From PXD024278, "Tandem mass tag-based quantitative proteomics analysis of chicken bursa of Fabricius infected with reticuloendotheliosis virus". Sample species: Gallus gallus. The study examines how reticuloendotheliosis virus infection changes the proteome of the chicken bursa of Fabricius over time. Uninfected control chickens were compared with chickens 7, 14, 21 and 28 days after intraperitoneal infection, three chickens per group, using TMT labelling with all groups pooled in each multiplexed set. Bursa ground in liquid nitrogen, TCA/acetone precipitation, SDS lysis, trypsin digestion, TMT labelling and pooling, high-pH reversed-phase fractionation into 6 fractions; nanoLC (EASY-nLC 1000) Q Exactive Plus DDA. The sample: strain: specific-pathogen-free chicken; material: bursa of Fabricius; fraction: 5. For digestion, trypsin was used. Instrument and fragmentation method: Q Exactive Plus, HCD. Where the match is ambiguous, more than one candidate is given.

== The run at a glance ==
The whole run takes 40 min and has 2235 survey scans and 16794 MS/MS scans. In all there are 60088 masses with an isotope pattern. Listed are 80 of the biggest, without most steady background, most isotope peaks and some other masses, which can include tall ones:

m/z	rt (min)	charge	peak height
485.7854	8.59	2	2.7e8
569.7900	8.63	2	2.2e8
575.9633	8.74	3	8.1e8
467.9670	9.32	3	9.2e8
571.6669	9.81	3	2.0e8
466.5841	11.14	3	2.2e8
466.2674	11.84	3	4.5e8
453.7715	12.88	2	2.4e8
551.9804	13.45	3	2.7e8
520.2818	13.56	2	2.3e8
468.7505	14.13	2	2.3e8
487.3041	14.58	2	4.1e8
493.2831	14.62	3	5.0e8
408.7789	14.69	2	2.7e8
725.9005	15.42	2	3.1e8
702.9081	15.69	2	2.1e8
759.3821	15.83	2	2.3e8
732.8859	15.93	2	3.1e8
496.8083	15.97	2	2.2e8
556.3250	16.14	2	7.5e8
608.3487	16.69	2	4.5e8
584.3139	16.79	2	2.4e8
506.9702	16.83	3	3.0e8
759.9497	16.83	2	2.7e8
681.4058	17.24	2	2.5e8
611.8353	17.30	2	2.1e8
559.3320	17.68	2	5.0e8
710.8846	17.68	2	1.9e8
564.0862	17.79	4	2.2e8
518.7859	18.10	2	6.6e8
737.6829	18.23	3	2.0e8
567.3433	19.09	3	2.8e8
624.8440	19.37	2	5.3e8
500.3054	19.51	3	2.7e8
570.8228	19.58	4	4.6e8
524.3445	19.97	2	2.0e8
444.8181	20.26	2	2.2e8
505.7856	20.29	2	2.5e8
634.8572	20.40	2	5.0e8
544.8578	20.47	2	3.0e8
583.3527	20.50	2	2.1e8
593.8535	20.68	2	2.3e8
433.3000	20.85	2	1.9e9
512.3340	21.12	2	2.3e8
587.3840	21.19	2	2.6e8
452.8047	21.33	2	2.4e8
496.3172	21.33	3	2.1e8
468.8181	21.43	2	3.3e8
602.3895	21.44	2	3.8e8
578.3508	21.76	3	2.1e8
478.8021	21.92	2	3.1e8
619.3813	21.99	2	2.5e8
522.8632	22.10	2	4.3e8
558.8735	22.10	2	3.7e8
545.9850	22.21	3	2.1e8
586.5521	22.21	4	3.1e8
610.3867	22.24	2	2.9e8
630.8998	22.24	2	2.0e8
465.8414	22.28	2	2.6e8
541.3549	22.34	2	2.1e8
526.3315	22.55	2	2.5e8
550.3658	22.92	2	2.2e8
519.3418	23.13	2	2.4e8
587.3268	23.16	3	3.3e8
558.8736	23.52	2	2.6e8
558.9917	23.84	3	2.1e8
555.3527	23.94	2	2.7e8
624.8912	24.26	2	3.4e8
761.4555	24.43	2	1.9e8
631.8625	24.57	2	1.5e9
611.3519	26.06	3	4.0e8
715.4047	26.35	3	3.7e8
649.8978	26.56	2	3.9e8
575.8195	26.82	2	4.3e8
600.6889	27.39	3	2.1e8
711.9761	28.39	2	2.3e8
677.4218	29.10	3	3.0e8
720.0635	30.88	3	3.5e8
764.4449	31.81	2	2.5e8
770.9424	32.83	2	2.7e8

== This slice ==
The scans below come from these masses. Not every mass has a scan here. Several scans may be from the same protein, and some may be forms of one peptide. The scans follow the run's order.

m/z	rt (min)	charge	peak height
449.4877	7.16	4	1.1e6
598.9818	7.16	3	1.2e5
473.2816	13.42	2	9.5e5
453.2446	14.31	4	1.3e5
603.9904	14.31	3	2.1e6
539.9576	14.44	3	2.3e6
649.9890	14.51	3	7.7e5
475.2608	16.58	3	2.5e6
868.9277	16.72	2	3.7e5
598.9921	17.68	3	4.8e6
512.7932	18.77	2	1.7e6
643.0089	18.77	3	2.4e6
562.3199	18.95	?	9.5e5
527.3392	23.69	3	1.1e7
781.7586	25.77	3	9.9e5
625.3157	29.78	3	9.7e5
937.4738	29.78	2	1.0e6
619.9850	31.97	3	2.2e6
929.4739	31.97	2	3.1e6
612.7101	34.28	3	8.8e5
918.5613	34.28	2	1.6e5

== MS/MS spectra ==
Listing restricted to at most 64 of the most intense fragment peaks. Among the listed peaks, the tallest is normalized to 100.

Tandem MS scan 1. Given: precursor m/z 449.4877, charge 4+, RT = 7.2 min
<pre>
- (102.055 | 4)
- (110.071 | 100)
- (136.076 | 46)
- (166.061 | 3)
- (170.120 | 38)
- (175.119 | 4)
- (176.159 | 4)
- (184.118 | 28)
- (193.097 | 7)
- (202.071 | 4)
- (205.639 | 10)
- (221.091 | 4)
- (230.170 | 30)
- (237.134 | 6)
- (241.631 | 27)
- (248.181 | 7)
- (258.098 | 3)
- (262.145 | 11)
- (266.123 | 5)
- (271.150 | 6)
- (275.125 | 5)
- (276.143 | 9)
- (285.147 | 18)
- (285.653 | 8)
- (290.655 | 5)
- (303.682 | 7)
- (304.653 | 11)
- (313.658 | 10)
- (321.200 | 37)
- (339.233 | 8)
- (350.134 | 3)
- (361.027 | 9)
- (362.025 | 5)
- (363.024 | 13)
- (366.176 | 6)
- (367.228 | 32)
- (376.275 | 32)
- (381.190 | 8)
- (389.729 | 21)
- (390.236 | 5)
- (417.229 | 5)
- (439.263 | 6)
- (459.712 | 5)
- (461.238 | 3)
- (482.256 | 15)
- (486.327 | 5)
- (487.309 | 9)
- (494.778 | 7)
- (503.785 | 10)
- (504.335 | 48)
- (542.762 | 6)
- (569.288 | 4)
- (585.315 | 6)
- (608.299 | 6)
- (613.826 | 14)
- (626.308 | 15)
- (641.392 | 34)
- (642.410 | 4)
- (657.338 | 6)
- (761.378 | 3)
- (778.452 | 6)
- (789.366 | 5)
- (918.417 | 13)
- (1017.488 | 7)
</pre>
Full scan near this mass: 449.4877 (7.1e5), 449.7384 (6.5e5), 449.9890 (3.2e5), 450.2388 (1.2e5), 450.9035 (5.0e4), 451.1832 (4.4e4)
Best match: [+229.1629]-HDSGYEVHHQK[+229.1629]
Estimated probability: 99%
Explained peaks: imm. E = 102.055; imm. H = 110.071; imm. Y = 136.076; b1^2 = 184.118; internal-GY-CO = 193.097; internal-GY = 221.091; tag ion = 230.170; internal-VH = 237.134; b2^2 = 241.631; internal-HQ = 266.123; internal-HH = 275.125; b3-H2O^2 = 276.143; b3^2 = 285.147; b4-H2O^2 = 304.653; b4^2 = 313.658; y3^2 = 321.200; a1 = 339.233; internal-GYE = 350.134; internal-EVH = 366.176; b1 = 367.228; y1 = 376.275; y4^2 = 389.729; y5^2 = 439.263; b6^2 = 459.712; b2 = 482.256; y2-NH3 = 487.309; y6-H2O^2 = 494.778; y6^2 = 503.785; y2 = 504.335; b3 = 569.288; y7^2 = 585.315; b4-H2O = 608.299; y8^2 = 613.826; b4 = 626.308; y3 = 641.392; y9^2 = 657.338; a5 = 761.378; y4 = 778.452; b5 = 789.366; b6 = 918.417; b7 = 1017.488

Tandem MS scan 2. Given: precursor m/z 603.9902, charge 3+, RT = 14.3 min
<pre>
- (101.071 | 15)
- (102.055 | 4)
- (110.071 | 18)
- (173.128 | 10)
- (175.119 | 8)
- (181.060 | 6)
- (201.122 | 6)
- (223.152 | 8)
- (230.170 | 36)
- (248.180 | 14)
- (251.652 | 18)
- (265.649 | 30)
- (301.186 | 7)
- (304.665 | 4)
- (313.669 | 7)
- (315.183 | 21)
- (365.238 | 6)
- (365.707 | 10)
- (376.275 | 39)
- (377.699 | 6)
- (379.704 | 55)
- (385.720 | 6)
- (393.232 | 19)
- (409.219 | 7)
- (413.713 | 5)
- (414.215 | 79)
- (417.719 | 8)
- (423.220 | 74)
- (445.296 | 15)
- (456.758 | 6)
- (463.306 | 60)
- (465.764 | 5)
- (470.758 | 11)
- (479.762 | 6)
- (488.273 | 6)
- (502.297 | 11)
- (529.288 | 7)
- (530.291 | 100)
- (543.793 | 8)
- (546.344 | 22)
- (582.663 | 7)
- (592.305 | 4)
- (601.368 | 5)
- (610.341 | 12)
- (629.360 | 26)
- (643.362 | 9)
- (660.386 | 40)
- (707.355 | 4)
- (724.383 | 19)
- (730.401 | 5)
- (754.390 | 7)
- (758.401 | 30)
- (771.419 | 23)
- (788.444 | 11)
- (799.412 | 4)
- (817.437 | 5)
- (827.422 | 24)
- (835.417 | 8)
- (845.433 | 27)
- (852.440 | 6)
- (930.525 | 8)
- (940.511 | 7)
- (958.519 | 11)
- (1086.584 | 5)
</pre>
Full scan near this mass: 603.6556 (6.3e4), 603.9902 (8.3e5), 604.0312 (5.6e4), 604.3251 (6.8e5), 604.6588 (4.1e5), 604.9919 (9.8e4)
Best match: [+229.1629]-YHVESLQNM[+15.9949]SK[+229.1629]
Estimated probability: 99%
Explained peaks: imm. Q = 101.071; imm. E = 102.055; imm. H = 110.071; internal-SL-CO = 173.128; internal-SL = 201.122; y2-H2O^2 = 223.152; tag ion = 230.170; b2^2 = 265.649; b3^2 = 315.183; a1 = 365.238; y1 = 376.275; b4^2 = 379.704; b1 = 393.232; b5-H2O^2 = 414.215; y5-H2O^2 = 417.719; b5^2 = 423.220; y2-H2O = 445.296; y2 = 463.306; b6-H2O^2 = 470.758; b6^2 = 479.762; a2 = 502.297; b2 = 530.291; b7^2 = 543.793; y3-CH4SO = 546.344; b8-NH3^2 = 592.305; a3 = 601.368; y3 = 610.341; b3 = 629.360; y4-CH4SO = 660.386; y4-NH3 = 707.355; y4 = 724.383; a4 = 730.401; b4 = 758.401; y5-CH4SO = 788.444; a5 = 817.437; b5-H2O = 827.422; y5-NH3 = 835.417; b5 = 845.433; y5 = 852.440; a6 = 930.525; b6-H2O = 940.511; b6 = 958.519; b7 = 1086.584

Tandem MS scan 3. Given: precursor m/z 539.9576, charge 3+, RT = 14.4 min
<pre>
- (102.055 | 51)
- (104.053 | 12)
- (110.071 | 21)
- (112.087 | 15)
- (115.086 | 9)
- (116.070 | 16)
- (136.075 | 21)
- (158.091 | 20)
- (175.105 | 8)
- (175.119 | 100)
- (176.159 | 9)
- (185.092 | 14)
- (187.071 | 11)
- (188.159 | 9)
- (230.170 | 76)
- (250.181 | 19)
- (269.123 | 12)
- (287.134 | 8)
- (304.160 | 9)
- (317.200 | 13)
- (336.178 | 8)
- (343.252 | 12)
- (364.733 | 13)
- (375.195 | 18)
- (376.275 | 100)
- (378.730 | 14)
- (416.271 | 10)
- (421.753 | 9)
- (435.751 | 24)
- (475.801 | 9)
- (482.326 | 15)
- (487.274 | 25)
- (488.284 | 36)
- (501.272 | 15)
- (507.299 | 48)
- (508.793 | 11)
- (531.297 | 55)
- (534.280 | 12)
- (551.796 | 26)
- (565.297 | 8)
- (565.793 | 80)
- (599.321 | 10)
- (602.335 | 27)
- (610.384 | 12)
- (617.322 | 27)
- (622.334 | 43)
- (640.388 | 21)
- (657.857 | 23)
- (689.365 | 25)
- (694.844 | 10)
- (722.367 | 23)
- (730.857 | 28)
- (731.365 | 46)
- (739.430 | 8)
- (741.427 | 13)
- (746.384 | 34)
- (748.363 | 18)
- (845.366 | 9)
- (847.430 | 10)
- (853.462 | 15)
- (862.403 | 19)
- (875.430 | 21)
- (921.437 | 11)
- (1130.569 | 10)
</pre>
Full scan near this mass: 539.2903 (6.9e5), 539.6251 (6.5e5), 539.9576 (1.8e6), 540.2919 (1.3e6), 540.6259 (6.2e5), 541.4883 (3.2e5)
Best match: [+229.1629]-LRQENMELAER
Estimated probability: 99%
Explained peaks: imm. E = 102.055; imm. M = 104.053; imm. R-NH3 = 112.087; y1-NH3 = 158.091; y1 = 175.119; tag ion = 230.170; b2^2 = 250.181; y2-NH3 = 287.134; y2 = 304.160; b1 = 343.252; y3 = 375.195; b4^2 = 378.730; b5^2 = 435.751; b2-NH3 = 482.326; y4 = 488.284; b6^2 = 501.272; parent-NH3^3 = 534.280; b7^2 = 565.793; y5-H2O = 599.321; b3-NH3 = 610.384; y5 = 617.322; b8^2 = 622.334; b9^2 = 657.857; b10^2 = 722.367; b4-NH3 = 739.430; y6 = 748.363; y7-NH3 = 845.366; b5-NH3 = 853.462; y7 = 862.403; b7 = 1130.569

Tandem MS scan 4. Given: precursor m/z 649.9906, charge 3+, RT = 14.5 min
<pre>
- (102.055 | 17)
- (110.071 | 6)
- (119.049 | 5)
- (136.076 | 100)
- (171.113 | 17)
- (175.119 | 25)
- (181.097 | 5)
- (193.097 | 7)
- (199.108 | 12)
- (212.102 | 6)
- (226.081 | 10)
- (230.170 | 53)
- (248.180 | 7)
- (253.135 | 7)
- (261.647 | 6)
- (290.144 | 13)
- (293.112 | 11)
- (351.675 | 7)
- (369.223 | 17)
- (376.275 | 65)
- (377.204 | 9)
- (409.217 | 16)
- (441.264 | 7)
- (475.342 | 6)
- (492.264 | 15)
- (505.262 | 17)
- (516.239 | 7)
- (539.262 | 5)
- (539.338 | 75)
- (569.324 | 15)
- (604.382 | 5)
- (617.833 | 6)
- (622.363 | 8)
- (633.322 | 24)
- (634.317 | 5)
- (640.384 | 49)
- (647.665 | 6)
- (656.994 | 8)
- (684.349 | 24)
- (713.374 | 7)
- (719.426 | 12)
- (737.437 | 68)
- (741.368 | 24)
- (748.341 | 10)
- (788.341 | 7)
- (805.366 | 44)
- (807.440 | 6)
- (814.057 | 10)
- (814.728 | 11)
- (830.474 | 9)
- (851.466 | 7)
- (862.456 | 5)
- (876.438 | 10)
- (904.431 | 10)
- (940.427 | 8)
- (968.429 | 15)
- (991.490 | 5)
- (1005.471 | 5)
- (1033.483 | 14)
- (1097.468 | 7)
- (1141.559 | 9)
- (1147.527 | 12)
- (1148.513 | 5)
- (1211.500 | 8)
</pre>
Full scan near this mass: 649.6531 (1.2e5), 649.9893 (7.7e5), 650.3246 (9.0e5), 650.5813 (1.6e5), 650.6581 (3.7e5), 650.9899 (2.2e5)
Best match: [+229.1629]-M[+15.9949]QQN[+0.9840]GYENPTYK[+229.1629]
Estimated probability: 98%
Explained peaks: imm. E = 102.055; imm. Y = 136.076; internal-PT-CO = 171.113; internal-PT-H2O = 181.097; internal-PT = 199.108; internal-NP = 212.102; tag ion = 230.170; internal-YE = 293.112; y4^2 = 369.223; y1 = 376.275; b1 = 377.204; b2-CH4SO = 441.264; b2 = 505.262; y2 = 539.338; b3-CH4SO = 569.324; b3 = 633.322; y3 = 640.384; b4-CH4SO = 684.349; y4-H2O = 719.426; y4 = 737.437; b5-CH4SO = 741.368; b4 = 748.341; b5-NH3 = 788.341; b5 = 805.366; b6-CH4SO = 904.431; b6 = 968.429; b7 = 1097.468; b8 = 1211.500

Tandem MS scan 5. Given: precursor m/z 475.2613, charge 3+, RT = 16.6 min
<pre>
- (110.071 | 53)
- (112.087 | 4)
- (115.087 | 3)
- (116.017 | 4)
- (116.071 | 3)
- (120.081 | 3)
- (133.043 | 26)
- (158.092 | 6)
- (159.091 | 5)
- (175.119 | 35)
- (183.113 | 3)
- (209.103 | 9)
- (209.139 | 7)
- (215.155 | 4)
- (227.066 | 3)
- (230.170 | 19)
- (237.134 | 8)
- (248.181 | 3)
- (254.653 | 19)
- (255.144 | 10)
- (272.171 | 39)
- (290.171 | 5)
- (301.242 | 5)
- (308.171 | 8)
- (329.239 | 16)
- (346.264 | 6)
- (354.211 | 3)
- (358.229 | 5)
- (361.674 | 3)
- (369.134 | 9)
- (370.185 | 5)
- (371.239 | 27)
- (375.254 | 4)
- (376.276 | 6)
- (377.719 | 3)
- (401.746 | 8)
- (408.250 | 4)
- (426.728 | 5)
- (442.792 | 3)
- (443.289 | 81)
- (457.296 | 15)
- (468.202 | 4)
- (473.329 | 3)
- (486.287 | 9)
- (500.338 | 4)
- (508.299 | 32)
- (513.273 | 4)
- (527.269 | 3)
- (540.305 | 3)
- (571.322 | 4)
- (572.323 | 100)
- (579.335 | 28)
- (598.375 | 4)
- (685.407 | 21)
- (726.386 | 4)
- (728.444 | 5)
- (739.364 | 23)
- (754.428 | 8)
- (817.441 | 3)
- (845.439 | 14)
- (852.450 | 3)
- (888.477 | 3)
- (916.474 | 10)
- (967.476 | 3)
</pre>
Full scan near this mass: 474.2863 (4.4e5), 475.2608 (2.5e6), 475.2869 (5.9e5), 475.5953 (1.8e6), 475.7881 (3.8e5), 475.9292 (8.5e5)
Best match: [+229.1629]-VQDLC[+57.0215]AHVPR
Estimated probability: 99%
Explained peaks: imm. H = 110.071; imm. R-NH3 = 112.087; imm. C(cam) = 133.043; y1-NH3 = 158.092; y1 = 175.119; internal-AH = 209.103; internal-HV-CO = 209.139; tag ion = 230.170; internal-HV = 237.134; y4^2 = 254.653; y2-NH3 = 255.144; y2 = 272.171; y5^2 = 290.171; a1 = 301.242; internal-AHV = 308.171; b1 = 329.239; y3-NH3 = 354.211; y6-NH3^2 = 361.674; internal-C[+57.0215]AH = 369.134; y6^2 = 370.185; y3 = 371.239; y7^2 = 426.728; b2 = 457.296; internal-C[+57.0215]AHV = 468.202; y4 = 508.299; b7^2 = 527.269; b3 = 572.323; y5 = 579.335; b4 = 685.407; y6 = 739.364; a5 = 817.441; b5 = 845.439; y7 = 852.450; a6 = 888.477; b6 = 916.474; y8 = 967.476

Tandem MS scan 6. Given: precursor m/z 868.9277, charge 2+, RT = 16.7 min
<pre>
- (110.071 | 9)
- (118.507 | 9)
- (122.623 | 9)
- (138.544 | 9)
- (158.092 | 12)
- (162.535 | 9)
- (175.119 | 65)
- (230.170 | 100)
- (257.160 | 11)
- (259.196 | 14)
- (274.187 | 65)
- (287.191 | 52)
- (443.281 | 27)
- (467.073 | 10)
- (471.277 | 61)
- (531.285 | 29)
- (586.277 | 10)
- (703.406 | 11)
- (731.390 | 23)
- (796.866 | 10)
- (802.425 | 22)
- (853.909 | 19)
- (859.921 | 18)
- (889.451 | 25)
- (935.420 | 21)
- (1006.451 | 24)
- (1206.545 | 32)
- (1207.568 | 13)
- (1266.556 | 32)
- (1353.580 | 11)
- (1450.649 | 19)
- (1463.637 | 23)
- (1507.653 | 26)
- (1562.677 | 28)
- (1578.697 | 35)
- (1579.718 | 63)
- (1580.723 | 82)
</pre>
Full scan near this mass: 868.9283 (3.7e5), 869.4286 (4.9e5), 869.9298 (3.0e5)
Best match: [+229.1629]-GPSPYASMGEQEVR
Estimated probability: 99%
Explained peaks: y1-NH3 = 158.092; y1 = 175.119; tag ion = 230.170; y2-NH3 = 257.160; a1 = 259.196; y2 = 274.187; b1 = 287.191; a3 = 443.281; b3 = 471.277; y4 = 531.285; b5 = 731.390; b6 = 802.425; parent-H2O^2 = 859.921; b7 = 889.451; y8 = 935.420; y9 = 1006.451; b10 = 1206.545; y11 = 1266.556; y12 = 1353.580; y13 = 1450.649; b12 = 1463.637

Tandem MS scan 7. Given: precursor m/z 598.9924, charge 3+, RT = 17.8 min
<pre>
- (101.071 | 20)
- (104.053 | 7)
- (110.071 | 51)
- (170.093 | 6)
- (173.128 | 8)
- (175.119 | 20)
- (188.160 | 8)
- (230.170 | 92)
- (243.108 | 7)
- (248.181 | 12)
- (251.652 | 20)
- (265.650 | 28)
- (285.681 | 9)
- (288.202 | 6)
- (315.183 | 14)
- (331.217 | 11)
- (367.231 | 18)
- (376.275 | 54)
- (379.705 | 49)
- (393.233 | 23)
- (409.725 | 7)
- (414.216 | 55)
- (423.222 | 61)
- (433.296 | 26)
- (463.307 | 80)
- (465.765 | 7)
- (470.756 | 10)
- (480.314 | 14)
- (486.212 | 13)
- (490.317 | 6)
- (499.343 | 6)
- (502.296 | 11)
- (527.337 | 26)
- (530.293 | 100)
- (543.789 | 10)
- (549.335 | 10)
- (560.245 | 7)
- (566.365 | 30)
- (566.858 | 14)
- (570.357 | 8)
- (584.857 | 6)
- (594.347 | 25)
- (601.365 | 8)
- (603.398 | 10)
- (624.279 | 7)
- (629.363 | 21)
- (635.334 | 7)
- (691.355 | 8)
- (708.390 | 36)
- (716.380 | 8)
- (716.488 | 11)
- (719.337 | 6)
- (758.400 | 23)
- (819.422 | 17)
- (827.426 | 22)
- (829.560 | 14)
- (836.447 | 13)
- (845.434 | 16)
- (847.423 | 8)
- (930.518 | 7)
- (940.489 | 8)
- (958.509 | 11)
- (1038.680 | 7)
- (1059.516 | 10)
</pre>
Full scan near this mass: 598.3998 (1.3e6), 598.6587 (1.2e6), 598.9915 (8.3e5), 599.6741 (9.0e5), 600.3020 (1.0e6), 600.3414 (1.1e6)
Best match: [+229.1629]-YHVESLQNMSK[+229.1629] isolated at M+1
Estimated probability: 99%
Explained peaks: imm. Q = 101.071; imm. M = 104.053; imm. H = 110.071; tag ion = 230.170; internal-QN = 243.108; b2^2 = 265.650; b3^2 = 315.183; y1 = 376.275; b4^2 = 379.705; b1 = 393.233; y5-H2O^2 = 409.725; b5-H2O^2 = 414.216; b5^2 = 423.222; y2 = 463.307; b6-H2O^2 = 470.756; a2 = 502.296; b2 = 530.293; b7^2 = 543.789; y3 = 594.347; a3 = 601.365; b3 = 629.363; y4 = 708.390; b4 = 758.400; y5-NH3 = 819.422; b5-H2O = 827.426; y5 = 836.447; b5 = 845.434; a6 = 930.518; b6 = 958.509

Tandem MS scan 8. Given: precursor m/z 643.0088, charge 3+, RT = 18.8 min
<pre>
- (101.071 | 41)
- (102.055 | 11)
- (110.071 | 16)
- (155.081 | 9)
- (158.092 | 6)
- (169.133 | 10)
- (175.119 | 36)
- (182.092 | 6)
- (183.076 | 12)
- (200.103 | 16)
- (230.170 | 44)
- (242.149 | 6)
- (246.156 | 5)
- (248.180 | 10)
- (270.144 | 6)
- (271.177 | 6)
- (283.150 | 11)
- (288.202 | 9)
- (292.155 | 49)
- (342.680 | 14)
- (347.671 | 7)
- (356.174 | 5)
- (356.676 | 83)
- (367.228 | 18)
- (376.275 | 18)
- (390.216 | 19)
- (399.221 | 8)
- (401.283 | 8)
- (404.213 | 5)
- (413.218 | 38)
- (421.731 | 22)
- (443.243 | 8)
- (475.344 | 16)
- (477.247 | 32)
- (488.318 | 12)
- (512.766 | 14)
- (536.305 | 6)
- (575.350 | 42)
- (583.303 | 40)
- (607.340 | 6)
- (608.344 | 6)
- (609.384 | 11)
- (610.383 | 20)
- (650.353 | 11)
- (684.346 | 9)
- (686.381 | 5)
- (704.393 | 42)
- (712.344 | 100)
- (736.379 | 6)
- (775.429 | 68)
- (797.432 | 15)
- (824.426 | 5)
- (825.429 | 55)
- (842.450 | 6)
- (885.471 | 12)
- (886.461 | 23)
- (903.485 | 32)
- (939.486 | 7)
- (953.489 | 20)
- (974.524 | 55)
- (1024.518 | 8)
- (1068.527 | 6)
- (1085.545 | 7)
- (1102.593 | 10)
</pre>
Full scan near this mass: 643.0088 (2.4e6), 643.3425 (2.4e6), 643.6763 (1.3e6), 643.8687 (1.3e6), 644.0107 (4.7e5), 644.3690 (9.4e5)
Best match: [+229.1629]-HTDELQAQAQ[+0.9840]SSLLR
Estimated probability: 99%
Explained peaks: imm. Q = 101.071; imm. E = 102.055; imm. H = 110.071; y1-NH3 = 158.092; y1 = 175.119; internal-QA = 200.103; tag ion = 230.170; internal-LQ = 242.149; y2-NH3 = 271.177; b3-H2O^2 = 283.150; y2 = 288.202; b3^2 = 292.155; b4-H2O^2 = 347.671; b4^2 = 356.676; b1 = 367.228; y3 = 401.283; b5-H2O^2 = 404.213; b5^2 = 413.218; y8-H2O^2 = 443.243; b6^2 = 477.247; y4 = 488.318; b7^2 = 512.766; y5 = 575.350; b3 = 583.303; a4 = 684.346; y6-H2O = 686.381; y6 = 704.393; b4 = 712.344; y7 = 775.429; a5 = 797.432; b5 = 825.429; y8-H2O = 885.471; y8-NH3 = 886.461; y8 = 903.485; b6 = 953.489; y9 = 974.524; b7 = 1024.518; y10 = 1102.593

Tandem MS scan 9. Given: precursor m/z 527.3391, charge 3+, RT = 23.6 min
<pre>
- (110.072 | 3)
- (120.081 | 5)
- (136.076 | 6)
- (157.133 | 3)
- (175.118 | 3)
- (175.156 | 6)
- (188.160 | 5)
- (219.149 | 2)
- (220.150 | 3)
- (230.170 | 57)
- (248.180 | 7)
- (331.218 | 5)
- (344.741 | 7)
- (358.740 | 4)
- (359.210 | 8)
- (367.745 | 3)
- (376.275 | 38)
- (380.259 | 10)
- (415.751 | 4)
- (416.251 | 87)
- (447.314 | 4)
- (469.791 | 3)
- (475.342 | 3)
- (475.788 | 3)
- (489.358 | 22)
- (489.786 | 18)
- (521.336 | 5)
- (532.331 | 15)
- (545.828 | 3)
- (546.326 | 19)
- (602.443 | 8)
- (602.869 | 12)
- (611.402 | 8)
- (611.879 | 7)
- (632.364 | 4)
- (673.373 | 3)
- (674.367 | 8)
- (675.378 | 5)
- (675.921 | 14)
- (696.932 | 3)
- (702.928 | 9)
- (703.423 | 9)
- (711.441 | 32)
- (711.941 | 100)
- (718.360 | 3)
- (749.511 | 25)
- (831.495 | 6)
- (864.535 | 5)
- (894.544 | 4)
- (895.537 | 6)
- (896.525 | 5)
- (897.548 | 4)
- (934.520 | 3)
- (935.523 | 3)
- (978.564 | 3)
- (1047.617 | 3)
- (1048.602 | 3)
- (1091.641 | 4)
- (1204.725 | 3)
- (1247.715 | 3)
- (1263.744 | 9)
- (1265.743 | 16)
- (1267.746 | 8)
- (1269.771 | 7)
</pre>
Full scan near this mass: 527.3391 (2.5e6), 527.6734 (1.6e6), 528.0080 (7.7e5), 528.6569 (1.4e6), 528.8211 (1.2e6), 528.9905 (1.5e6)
Best match: [+229.1629]-EK[+229.1629]DFLLK[+229.1629]
Estimated probability: 99%
Explained peaks: imm. F = 120.081; tag ion = 230.170; a1 = 331.218; b2^2 = 358.740; b1 = 359.210; y1 = 376.275; b3^2 = 416.251; y2 = 489.358; b4^2 = 489.786; parent-H2O^3 = 521.336; b5^2 = 546.326; y3 = 602.443; b6^2 = 602.869; y6^2 = 611.402; y4 = 749.511; b3 = 831.495; y5 = 864.535; b4 = 978.564; b5 = 1091.641; b6 = 1204.725

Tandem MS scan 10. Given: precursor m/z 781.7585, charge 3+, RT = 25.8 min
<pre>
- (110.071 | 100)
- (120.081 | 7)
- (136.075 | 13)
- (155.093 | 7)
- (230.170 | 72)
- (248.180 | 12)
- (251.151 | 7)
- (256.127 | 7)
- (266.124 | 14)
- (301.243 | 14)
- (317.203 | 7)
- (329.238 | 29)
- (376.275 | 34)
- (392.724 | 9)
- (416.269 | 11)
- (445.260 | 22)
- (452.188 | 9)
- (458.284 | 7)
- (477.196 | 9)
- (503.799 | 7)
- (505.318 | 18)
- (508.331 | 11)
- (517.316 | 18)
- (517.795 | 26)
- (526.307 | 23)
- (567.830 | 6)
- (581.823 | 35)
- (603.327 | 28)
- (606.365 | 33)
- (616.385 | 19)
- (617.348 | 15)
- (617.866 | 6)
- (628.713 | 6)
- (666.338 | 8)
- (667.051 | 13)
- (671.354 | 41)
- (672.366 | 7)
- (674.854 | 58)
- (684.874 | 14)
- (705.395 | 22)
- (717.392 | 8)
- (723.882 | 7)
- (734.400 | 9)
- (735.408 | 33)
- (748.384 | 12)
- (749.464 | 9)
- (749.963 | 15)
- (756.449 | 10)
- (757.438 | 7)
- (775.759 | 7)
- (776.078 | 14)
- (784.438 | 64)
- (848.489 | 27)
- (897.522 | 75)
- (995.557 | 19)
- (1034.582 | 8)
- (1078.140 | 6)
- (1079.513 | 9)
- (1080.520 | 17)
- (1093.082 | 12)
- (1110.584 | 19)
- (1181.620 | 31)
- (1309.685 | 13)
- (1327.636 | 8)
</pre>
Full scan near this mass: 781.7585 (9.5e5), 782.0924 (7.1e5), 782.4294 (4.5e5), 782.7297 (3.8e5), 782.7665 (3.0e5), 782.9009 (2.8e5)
Best match: [+229.1629]-SQPEILHQADFLETEK[+229.1629]
Estimated probability: 99%
Explained peaks: imm. H = 110.071; imm. F = 120.081; tag ion = 230.170; internal-LH = 251.151; internal-HQ = 266.124; b1 = 317.203; y1 = 376.275; b2 = 445.260; internal-HQAD = 452.188; y2 = 505.318; b7^2 = 517.795; b8^2 = 581.823; y3 = 606.365; b9^2 = 617.348; b10-NH3^2 = 666.338; b4 = 671.354; b10^2 = 674.854; y4-H2O = 717.392; y4 = 735.408; b11^2 = 748.384; parent-H2O^3 = 775.759; parent-NH3^3 = 776.078; b5 = 784.438; y5 = 848.489; b6 = 897.522; y6 = 995.557; b7 = 1034.582; y7 = 1110.584; y8 = 1181.620; y9 = 1309.685

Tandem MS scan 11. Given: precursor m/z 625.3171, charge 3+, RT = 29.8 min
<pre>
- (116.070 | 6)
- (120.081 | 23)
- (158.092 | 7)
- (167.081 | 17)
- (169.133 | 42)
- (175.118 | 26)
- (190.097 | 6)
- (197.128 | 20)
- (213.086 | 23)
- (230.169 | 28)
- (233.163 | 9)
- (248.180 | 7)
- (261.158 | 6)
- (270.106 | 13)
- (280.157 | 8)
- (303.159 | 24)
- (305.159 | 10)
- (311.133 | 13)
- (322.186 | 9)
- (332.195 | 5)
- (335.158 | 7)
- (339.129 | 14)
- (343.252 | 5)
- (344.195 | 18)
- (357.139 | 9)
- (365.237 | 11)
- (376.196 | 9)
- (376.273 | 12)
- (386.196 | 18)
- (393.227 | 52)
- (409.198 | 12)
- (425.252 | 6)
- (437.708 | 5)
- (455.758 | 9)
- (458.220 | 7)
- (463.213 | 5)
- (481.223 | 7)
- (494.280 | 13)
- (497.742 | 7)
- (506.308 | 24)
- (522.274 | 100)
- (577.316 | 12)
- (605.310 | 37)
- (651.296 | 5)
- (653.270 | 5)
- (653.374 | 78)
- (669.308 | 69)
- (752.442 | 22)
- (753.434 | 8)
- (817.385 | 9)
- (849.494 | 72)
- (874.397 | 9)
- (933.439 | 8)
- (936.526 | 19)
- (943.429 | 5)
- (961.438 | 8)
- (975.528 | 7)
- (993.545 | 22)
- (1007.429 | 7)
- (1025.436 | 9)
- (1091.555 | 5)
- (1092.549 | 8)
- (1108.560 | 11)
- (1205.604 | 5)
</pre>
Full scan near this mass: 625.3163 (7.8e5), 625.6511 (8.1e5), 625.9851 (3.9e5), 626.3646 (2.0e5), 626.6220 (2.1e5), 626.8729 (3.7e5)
Best match: [+229.1629]-YEM[+15.9949]PN[+0.9840]GSPVFIAFR
Estimated probability: 98%
Explained peaks: imm. F = 120.081; y1-NH3 = 158.092; internal-PV-CO = 169.133; y1 = 175.118; internal-PV = 197.128; internal-PN[+0.9840] = 213.086; tag ion = 230.169; internal-FI-CO = 233.163; internal-FI = 261.158; internal-PN[+0.9840]G = 270.106; y2-NH3 = 305.159; y2 = 322.186; internal-FIA = 332.195; internal-PVF = 344.195; internal-PN[+0.9840]GS = 357.139; a1 = 365.237; y3-NH3 = 376.196; b1 = 393.227; y7^2 = 425.252; a2 = 494.280; y4 = 506.308; b2 = 522.274; b3-CH4SO = 605.310; b3-H2O = 651.296; y5 = 653.374; b3 = 669.308; y6 = 752.442; b5-CH4SO = 817.385; y7 = 849.494; y8 = 936.526; b7-CH4SO = 961.438; y9-H2O = 975.528; y9 = 993.545; b7-H2O = 1007.429; b7 = 1025.436; y10-NH3 = 1091.555

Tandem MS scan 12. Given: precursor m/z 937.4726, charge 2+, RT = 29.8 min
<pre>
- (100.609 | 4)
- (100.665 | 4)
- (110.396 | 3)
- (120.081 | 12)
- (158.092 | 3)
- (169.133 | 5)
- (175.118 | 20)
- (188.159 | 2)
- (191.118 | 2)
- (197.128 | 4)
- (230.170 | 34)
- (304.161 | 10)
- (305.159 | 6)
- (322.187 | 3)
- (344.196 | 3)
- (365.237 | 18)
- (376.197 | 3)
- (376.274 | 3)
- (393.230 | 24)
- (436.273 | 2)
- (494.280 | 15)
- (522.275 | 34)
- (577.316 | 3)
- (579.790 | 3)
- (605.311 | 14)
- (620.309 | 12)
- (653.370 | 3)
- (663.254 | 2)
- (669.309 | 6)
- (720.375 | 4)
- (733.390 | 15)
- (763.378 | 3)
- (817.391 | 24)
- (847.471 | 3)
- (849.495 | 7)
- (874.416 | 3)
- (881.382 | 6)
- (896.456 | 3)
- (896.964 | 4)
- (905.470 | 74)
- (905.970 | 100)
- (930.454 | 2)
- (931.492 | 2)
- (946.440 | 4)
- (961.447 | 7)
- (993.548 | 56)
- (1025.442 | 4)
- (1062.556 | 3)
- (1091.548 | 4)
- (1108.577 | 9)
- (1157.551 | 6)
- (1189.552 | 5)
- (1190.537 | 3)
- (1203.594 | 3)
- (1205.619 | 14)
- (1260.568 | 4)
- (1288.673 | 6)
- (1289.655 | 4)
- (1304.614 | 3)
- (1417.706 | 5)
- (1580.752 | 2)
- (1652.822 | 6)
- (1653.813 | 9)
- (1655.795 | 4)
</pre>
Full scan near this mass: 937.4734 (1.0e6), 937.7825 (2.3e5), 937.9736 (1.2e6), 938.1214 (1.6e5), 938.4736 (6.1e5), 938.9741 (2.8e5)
The same neutral mass as scan 11, in a different charge state and at about the same time. Recurring here: scan 11's b2, b3, b7, y1, y2, y5, y7 and y9.
Best match: [+229.1629]-YEM[+15.9949]PN[+0.9840]GSPVFIAFR
Estimated probability: 99%
Explained peaks: imm. F = 120.081; y1-NH3 = 158.092; y1 = 175.118; tag ion = 230.170; y2-NH3 = 305.159; y2 = 322.187; internal-PVF = 344.196; a1 = 365.237; y3-NH3 = 376.197; b1 = 393.230; a2 = 494.280; b2 = 522.275; b3-CH4SO = 605.311; y5 = 653.370; b3 = 669.309; b5-CH4SO = 817.391; y7 = 849.495; b6-CH4SO = 874.416; b5 = 881.382; parent-CH4SO^2 = 905.470; parent-CH4SO^2 13C = 905.970; b7-CH4SO = 961.447; y9 = 993.548; b7 = 1025.442; y10-NH3 = 1091.548; y10 = 1108.577; y11 = 1205.619; y13-CH4SO = 1417.706

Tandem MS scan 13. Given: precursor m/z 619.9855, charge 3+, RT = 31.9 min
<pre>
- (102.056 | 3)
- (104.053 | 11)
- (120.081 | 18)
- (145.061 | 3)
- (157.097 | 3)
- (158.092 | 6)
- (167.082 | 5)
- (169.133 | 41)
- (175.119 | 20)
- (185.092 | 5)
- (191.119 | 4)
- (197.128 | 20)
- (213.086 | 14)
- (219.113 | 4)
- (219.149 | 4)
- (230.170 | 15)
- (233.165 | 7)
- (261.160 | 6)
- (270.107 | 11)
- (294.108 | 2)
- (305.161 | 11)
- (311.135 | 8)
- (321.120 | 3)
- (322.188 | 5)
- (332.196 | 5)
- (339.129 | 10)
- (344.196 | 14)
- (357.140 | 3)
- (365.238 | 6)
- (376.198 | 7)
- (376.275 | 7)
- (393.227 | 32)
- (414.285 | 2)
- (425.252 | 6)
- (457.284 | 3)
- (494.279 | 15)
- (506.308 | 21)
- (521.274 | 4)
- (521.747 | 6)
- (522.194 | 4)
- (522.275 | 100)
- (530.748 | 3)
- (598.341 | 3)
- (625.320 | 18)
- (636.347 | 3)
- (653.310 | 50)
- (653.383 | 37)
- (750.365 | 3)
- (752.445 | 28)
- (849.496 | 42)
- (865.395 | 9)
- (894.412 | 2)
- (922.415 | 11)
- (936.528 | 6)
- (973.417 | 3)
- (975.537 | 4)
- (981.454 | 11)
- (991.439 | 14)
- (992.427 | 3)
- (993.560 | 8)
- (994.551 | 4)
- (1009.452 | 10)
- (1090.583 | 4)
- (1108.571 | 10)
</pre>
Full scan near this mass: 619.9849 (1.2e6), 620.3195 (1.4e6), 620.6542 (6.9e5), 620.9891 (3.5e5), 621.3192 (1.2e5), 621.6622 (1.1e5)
Compared with scan 11, this peptide measures about 15.99 Da lighter. Shared peaks include that scan's y2, y4, y5, y6, y7, y7^2, y8 and y9. Shifted by that mass: scan 11's b3 to 653.310, b7 to 1009.452.
Best match: [+229.1629]-YEMPN[+0.9840]GSPVFIAFR
Estimated probability: 99%
Explained peaks: imm. E = 102.056; imm. M = 104.053; imm. F = 120.081; internal-GS = 145.061; internal-SP-CO = 157.097; y1-NH3 = 158.092; internal-SP-H2O = 167.082; internal-PV-CO = 169.133; y1 = 175.119; internal-SP = 185.092; internal-AF-CO = 191.119; internal-PV = 197.128; internal-PN[+0.9840] = 213.086; internal-AF = 219.113; tag ion = 230.170; internal-FI-CO = 233.165; internal-FI = 261.160; internal-PN[+0.9840]G = 270.107; y2-NH3 = 305.161; y2 = 322.188; internal-FIA = 332.196; internal-PVF = 344.196; internal-PN[+0.9840]GS = 357.140; a1 = 365.238; y3-NH3 = 376.198; y7^2 = 425.252; internal-PVFI = 457.284; a2 = 494.279; y4 = 506.308; b2 = 522.275; a3 = 625.320; y5-NH3 = 636.347; b3 = 653.310; y5 = 653.383; b4 = 750.365; y6 = 752.445; y7 = 849.496; b5 = 865.395; b6 = 922.415; y8 = 936.528; y9-H2O = 975.537; a7 = 981.454; b7-H2O = 991.439; b7-NH3 = 992.427; y9 = 993.560; b7 = 1009.452; y10 = 1108.571

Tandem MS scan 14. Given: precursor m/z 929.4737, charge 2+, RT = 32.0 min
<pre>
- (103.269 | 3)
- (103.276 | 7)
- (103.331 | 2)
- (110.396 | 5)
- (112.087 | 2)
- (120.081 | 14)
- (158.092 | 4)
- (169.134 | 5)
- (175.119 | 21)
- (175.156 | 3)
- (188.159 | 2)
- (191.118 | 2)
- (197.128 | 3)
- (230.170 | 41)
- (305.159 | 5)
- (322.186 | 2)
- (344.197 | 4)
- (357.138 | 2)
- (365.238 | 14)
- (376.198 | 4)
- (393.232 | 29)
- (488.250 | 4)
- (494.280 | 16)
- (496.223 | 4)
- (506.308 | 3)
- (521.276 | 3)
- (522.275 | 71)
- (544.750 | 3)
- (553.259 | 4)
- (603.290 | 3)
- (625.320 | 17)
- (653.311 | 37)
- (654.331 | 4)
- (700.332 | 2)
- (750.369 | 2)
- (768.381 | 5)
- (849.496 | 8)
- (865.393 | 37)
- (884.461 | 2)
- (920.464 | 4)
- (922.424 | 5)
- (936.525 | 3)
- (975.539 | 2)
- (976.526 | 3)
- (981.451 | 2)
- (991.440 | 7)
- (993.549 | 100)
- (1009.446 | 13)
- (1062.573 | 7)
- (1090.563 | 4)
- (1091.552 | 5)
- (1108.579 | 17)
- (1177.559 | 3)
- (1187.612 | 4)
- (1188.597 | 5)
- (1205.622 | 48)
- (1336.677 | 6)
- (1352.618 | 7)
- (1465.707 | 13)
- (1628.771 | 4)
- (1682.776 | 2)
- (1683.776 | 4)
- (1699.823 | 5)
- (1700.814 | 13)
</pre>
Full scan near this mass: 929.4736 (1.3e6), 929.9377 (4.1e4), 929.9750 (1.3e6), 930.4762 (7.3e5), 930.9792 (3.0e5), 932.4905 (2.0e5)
Same neutral mass as scan 13, in a different charge state and at about the same time. Recurring here: that scan's b7, y1, y2, y4, y7, y8, y9 and y10.
Best match: [+229.1629]-YEMPN[+0.9840]GSPVFIAFR
Estimated probability: 99%
Explained peaks: imm. R-NH3 = 112.087; imm. F = 120.081; y1-NH3 = 158.092; internal-PV-CO = 169.134; y1 = 175.119; internal-PV = 197.128; tag ion = 230.170; y2-NH3 = 305.159; y2 = 322.186; internal-PVF = 344.197; internal-PN[+0.9840]GS = 357.138; a1 = 365.238; y3-NH3 = 376.198; b1 = 393.232; a2 = 494.280; y4 = 506.308; b2 = 522.275; internal-PN[+0.9840]GSPV = 553.259; a3 = 625.320; b3 = 653.311; b4 = 750.369; y7 = 849.496; b5 = 865.393; parent-H2O^2 = 920.464; b6 = 922.424; y8 = 936.525; y9-H2O = 975.539; y9-NH3 = 976.526; a7 = 981.451; b7-H2O = 991.440; y9 = 993.549; b7 = 1009.446; y10-H2O = 1090.563; y10-NH3 = 1091.552; y10 = 1108.579; y11-H2O = 1187.612; y11-NH3 = 1188.597; y11 = 1205.622; y12 = 1336.677; b10 = 1352.618; b11 = 1465.707

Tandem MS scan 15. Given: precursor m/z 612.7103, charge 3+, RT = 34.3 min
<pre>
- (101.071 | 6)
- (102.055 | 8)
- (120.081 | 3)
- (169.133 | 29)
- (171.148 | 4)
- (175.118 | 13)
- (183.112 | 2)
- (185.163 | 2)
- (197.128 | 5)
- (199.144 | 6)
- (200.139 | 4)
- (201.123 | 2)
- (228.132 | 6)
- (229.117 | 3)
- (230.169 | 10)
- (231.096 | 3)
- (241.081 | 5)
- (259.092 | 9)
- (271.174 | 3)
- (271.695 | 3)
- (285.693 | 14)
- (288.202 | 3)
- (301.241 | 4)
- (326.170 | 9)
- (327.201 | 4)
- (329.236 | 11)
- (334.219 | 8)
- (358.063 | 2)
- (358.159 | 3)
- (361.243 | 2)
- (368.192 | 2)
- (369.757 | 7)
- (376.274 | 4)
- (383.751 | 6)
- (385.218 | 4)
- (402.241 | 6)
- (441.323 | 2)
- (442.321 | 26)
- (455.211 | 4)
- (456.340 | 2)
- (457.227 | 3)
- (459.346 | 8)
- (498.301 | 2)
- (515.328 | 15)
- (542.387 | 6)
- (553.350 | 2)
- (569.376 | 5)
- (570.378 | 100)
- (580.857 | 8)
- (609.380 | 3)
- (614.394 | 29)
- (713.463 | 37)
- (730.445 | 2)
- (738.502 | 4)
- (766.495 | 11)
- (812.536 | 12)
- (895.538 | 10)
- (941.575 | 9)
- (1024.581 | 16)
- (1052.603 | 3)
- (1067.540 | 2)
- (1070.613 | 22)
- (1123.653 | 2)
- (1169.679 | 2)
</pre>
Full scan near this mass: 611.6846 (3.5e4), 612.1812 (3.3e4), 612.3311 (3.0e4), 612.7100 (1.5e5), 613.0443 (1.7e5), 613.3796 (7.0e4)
Best match: [+229.1629]-VLQPVEEVVVINLR
Estimated probability: 99%
Explained peaks: imm. Q = 101.071; imm. E = 102.055; internal-PV-CO = 169.133; internal-VV-CO = 171.148; y1 = 175.118; internal-PV = 197.128; internal-VV = 199.144; internal-IN-CO = 200.139; internal-VE-CO = 201.123; internal-IN = 228.132; internal-VE = 229.117; tag ion = 230.169; internal-EE-CO = 231.096; internal-EE-H2O = 241.081; internal-EE = 259.092; y2-NH3 = 271.174; y2 = 288.202; a1 = 301.241; internal-PVE = 326.170; internal-VIN = 327.201; b1 = 329.236; internal-VEE = 358.159; y3-NH3 = 385.218; y3 = 402.241; b2 = 442.321; internal-PVEE = 455.211; internal-VEEV = 457.227; y4-NH3 = 498.301; y4 = 515.328; a3 = 542.387; b3-NH3 = 553.350; b3 = 570.378; y5 = 614.394; y6 = 713.463; a5 = 738.502; b5 = 766.495; y7 = 812.536; b6 = 895.538; y8 = 941.575; b7 = 1024.581; y9-H2O = 1052.603; y9 = 1070.613; b8 = 1123.653; y10 = 1169.679

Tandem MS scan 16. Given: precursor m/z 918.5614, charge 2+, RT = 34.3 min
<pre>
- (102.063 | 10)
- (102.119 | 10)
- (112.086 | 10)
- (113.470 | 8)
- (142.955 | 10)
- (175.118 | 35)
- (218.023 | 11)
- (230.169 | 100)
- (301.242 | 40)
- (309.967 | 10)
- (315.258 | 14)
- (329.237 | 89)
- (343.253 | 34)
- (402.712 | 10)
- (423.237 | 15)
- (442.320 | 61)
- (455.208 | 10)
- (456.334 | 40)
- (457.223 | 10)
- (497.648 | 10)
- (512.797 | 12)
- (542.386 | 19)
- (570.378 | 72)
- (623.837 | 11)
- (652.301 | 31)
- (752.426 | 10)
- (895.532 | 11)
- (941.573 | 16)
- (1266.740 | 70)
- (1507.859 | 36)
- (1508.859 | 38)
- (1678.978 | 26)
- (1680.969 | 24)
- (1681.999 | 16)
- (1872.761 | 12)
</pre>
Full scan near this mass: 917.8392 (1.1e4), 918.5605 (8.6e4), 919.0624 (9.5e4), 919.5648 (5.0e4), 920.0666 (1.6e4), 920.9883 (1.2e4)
Same neutral mass as scan 15, in a different charge state and at about the same time. Shared peaks include scan 15's b1, b2, b3, b6, y1 and y8.
Best match: [+229.1629]-VLQPVEEVVVINLR
Estimated probability: 90%
Explained peaks: imm. R-NH3 = 112.086; y1 = 175.118; tag ion = 230.169; a1 = 301.242; b1 = 329.237; b2 = 442.320; internal-PVEE = 455.208; internal-VEEV = 457.223; a3 = 542.386; b3 = 570.378; b6 = 895.532; y8 = 941.573; y11 = 1266.740

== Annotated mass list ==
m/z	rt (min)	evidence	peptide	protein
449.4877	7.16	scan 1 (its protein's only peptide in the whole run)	[+229.1629]-HDSGYEVHHQK[+229.1629]	Amyloid-beta A4 protein (Q9DGJ7) (rests on one peptide)
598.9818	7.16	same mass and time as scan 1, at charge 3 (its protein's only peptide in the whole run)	[+229.1629]-HDSGYEVHHQK[+229.1629]	Amyloid-beta A4 protein (Q9DGJ7) (rests on one peptide)
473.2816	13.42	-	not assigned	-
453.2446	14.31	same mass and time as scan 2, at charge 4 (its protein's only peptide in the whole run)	[+229.1629]-YHVESLQNM[+15.9949]SK[+229.1629]	HEXIM1 (rests on one peptide)
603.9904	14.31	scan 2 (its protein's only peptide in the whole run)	[+229.1629]-YHVESLQNM[+15.9949]SK[+229.1629]	HEXIM1 (rests on one peptide)
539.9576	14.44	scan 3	[+229.1629]-LRQENMELAER	TXLNA
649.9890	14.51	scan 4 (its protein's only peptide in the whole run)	[+229.1629]-M[+15.9949]QQN[+0.9840]GYENPTYK[+229.1629]	Amyloid-beta A4 protein (Q9DGJ7) (rests on one peptide)
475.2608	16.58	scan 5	[+229.1629]-VQDLC[+57.0215]AHVPR	TXLNA
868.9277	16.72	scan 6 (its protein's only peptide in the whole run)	[+229.1629]-GPSPYASMGEQEVR	NRDE2 (rests on one peptide)
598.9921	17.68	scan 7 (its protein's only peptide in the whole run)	[+229.1629]-YHVESLQNMSK[+229.1629] isolated at M+1	HEXIM1 (rests on one peptide)
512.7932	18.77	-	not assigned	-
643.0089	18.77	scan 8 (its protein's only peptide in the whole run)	[+229.1629]-HTDELQAQAQ[+0.9840]SSLLR	IFI30 (rests on one peptide)
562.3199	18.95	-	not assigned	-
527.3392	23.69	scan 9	[+229.1629]-EK[+229.1629]DFLLK[+229.1629]	TXLNA
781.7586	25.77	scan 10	[+229.1629]-SQPEILHQADFLETEK[+229.1629]	ALCAM
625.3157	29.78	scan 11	[+229.1629]-YEM[+15.9949]PN[+0.9840]GSPVFIAFR	ALCAM
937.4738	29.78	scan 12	[+229.1629]-YEM[+15.9949]PN[+0.9840]GSPVFIAFR	ALCAM
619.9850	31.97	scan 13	[+229.1629]-YEMPN[+0.9840]GSPVFIAFR	ALCAM
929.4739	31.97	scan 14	[+229.1629]-YEMPN[+0.9840]GSPVFIAFR	ALCAM
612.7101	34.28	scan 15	[+229.1629]-VLQPVEEVVVINLR	ALCAM
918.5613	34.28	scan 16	[+229.1629]-VLQPVEEVVVINLR	ALCAM

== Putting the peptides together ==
- Scans 1 and 4: 2 peptides of Amyloid-beta A4 protein (Q9DGJ7). These scans cover residues 658-668 and 733-744 of its 751 residues.
- Scans 3, 5 and 9: 3 peptides of Taxilin alpha (TXLNA, A0A3Q3B2W9). These scans cover residues 279-289, 339-345 and 466-475 of its 546 residues.
- Scans 10, 11, 12, 13, 14, 15 and 16: 3 peptides of CD166 antigen (ALCAM, P42292). These scans cover residues 64-77, 141-156 and 182-195 of its 588 residues.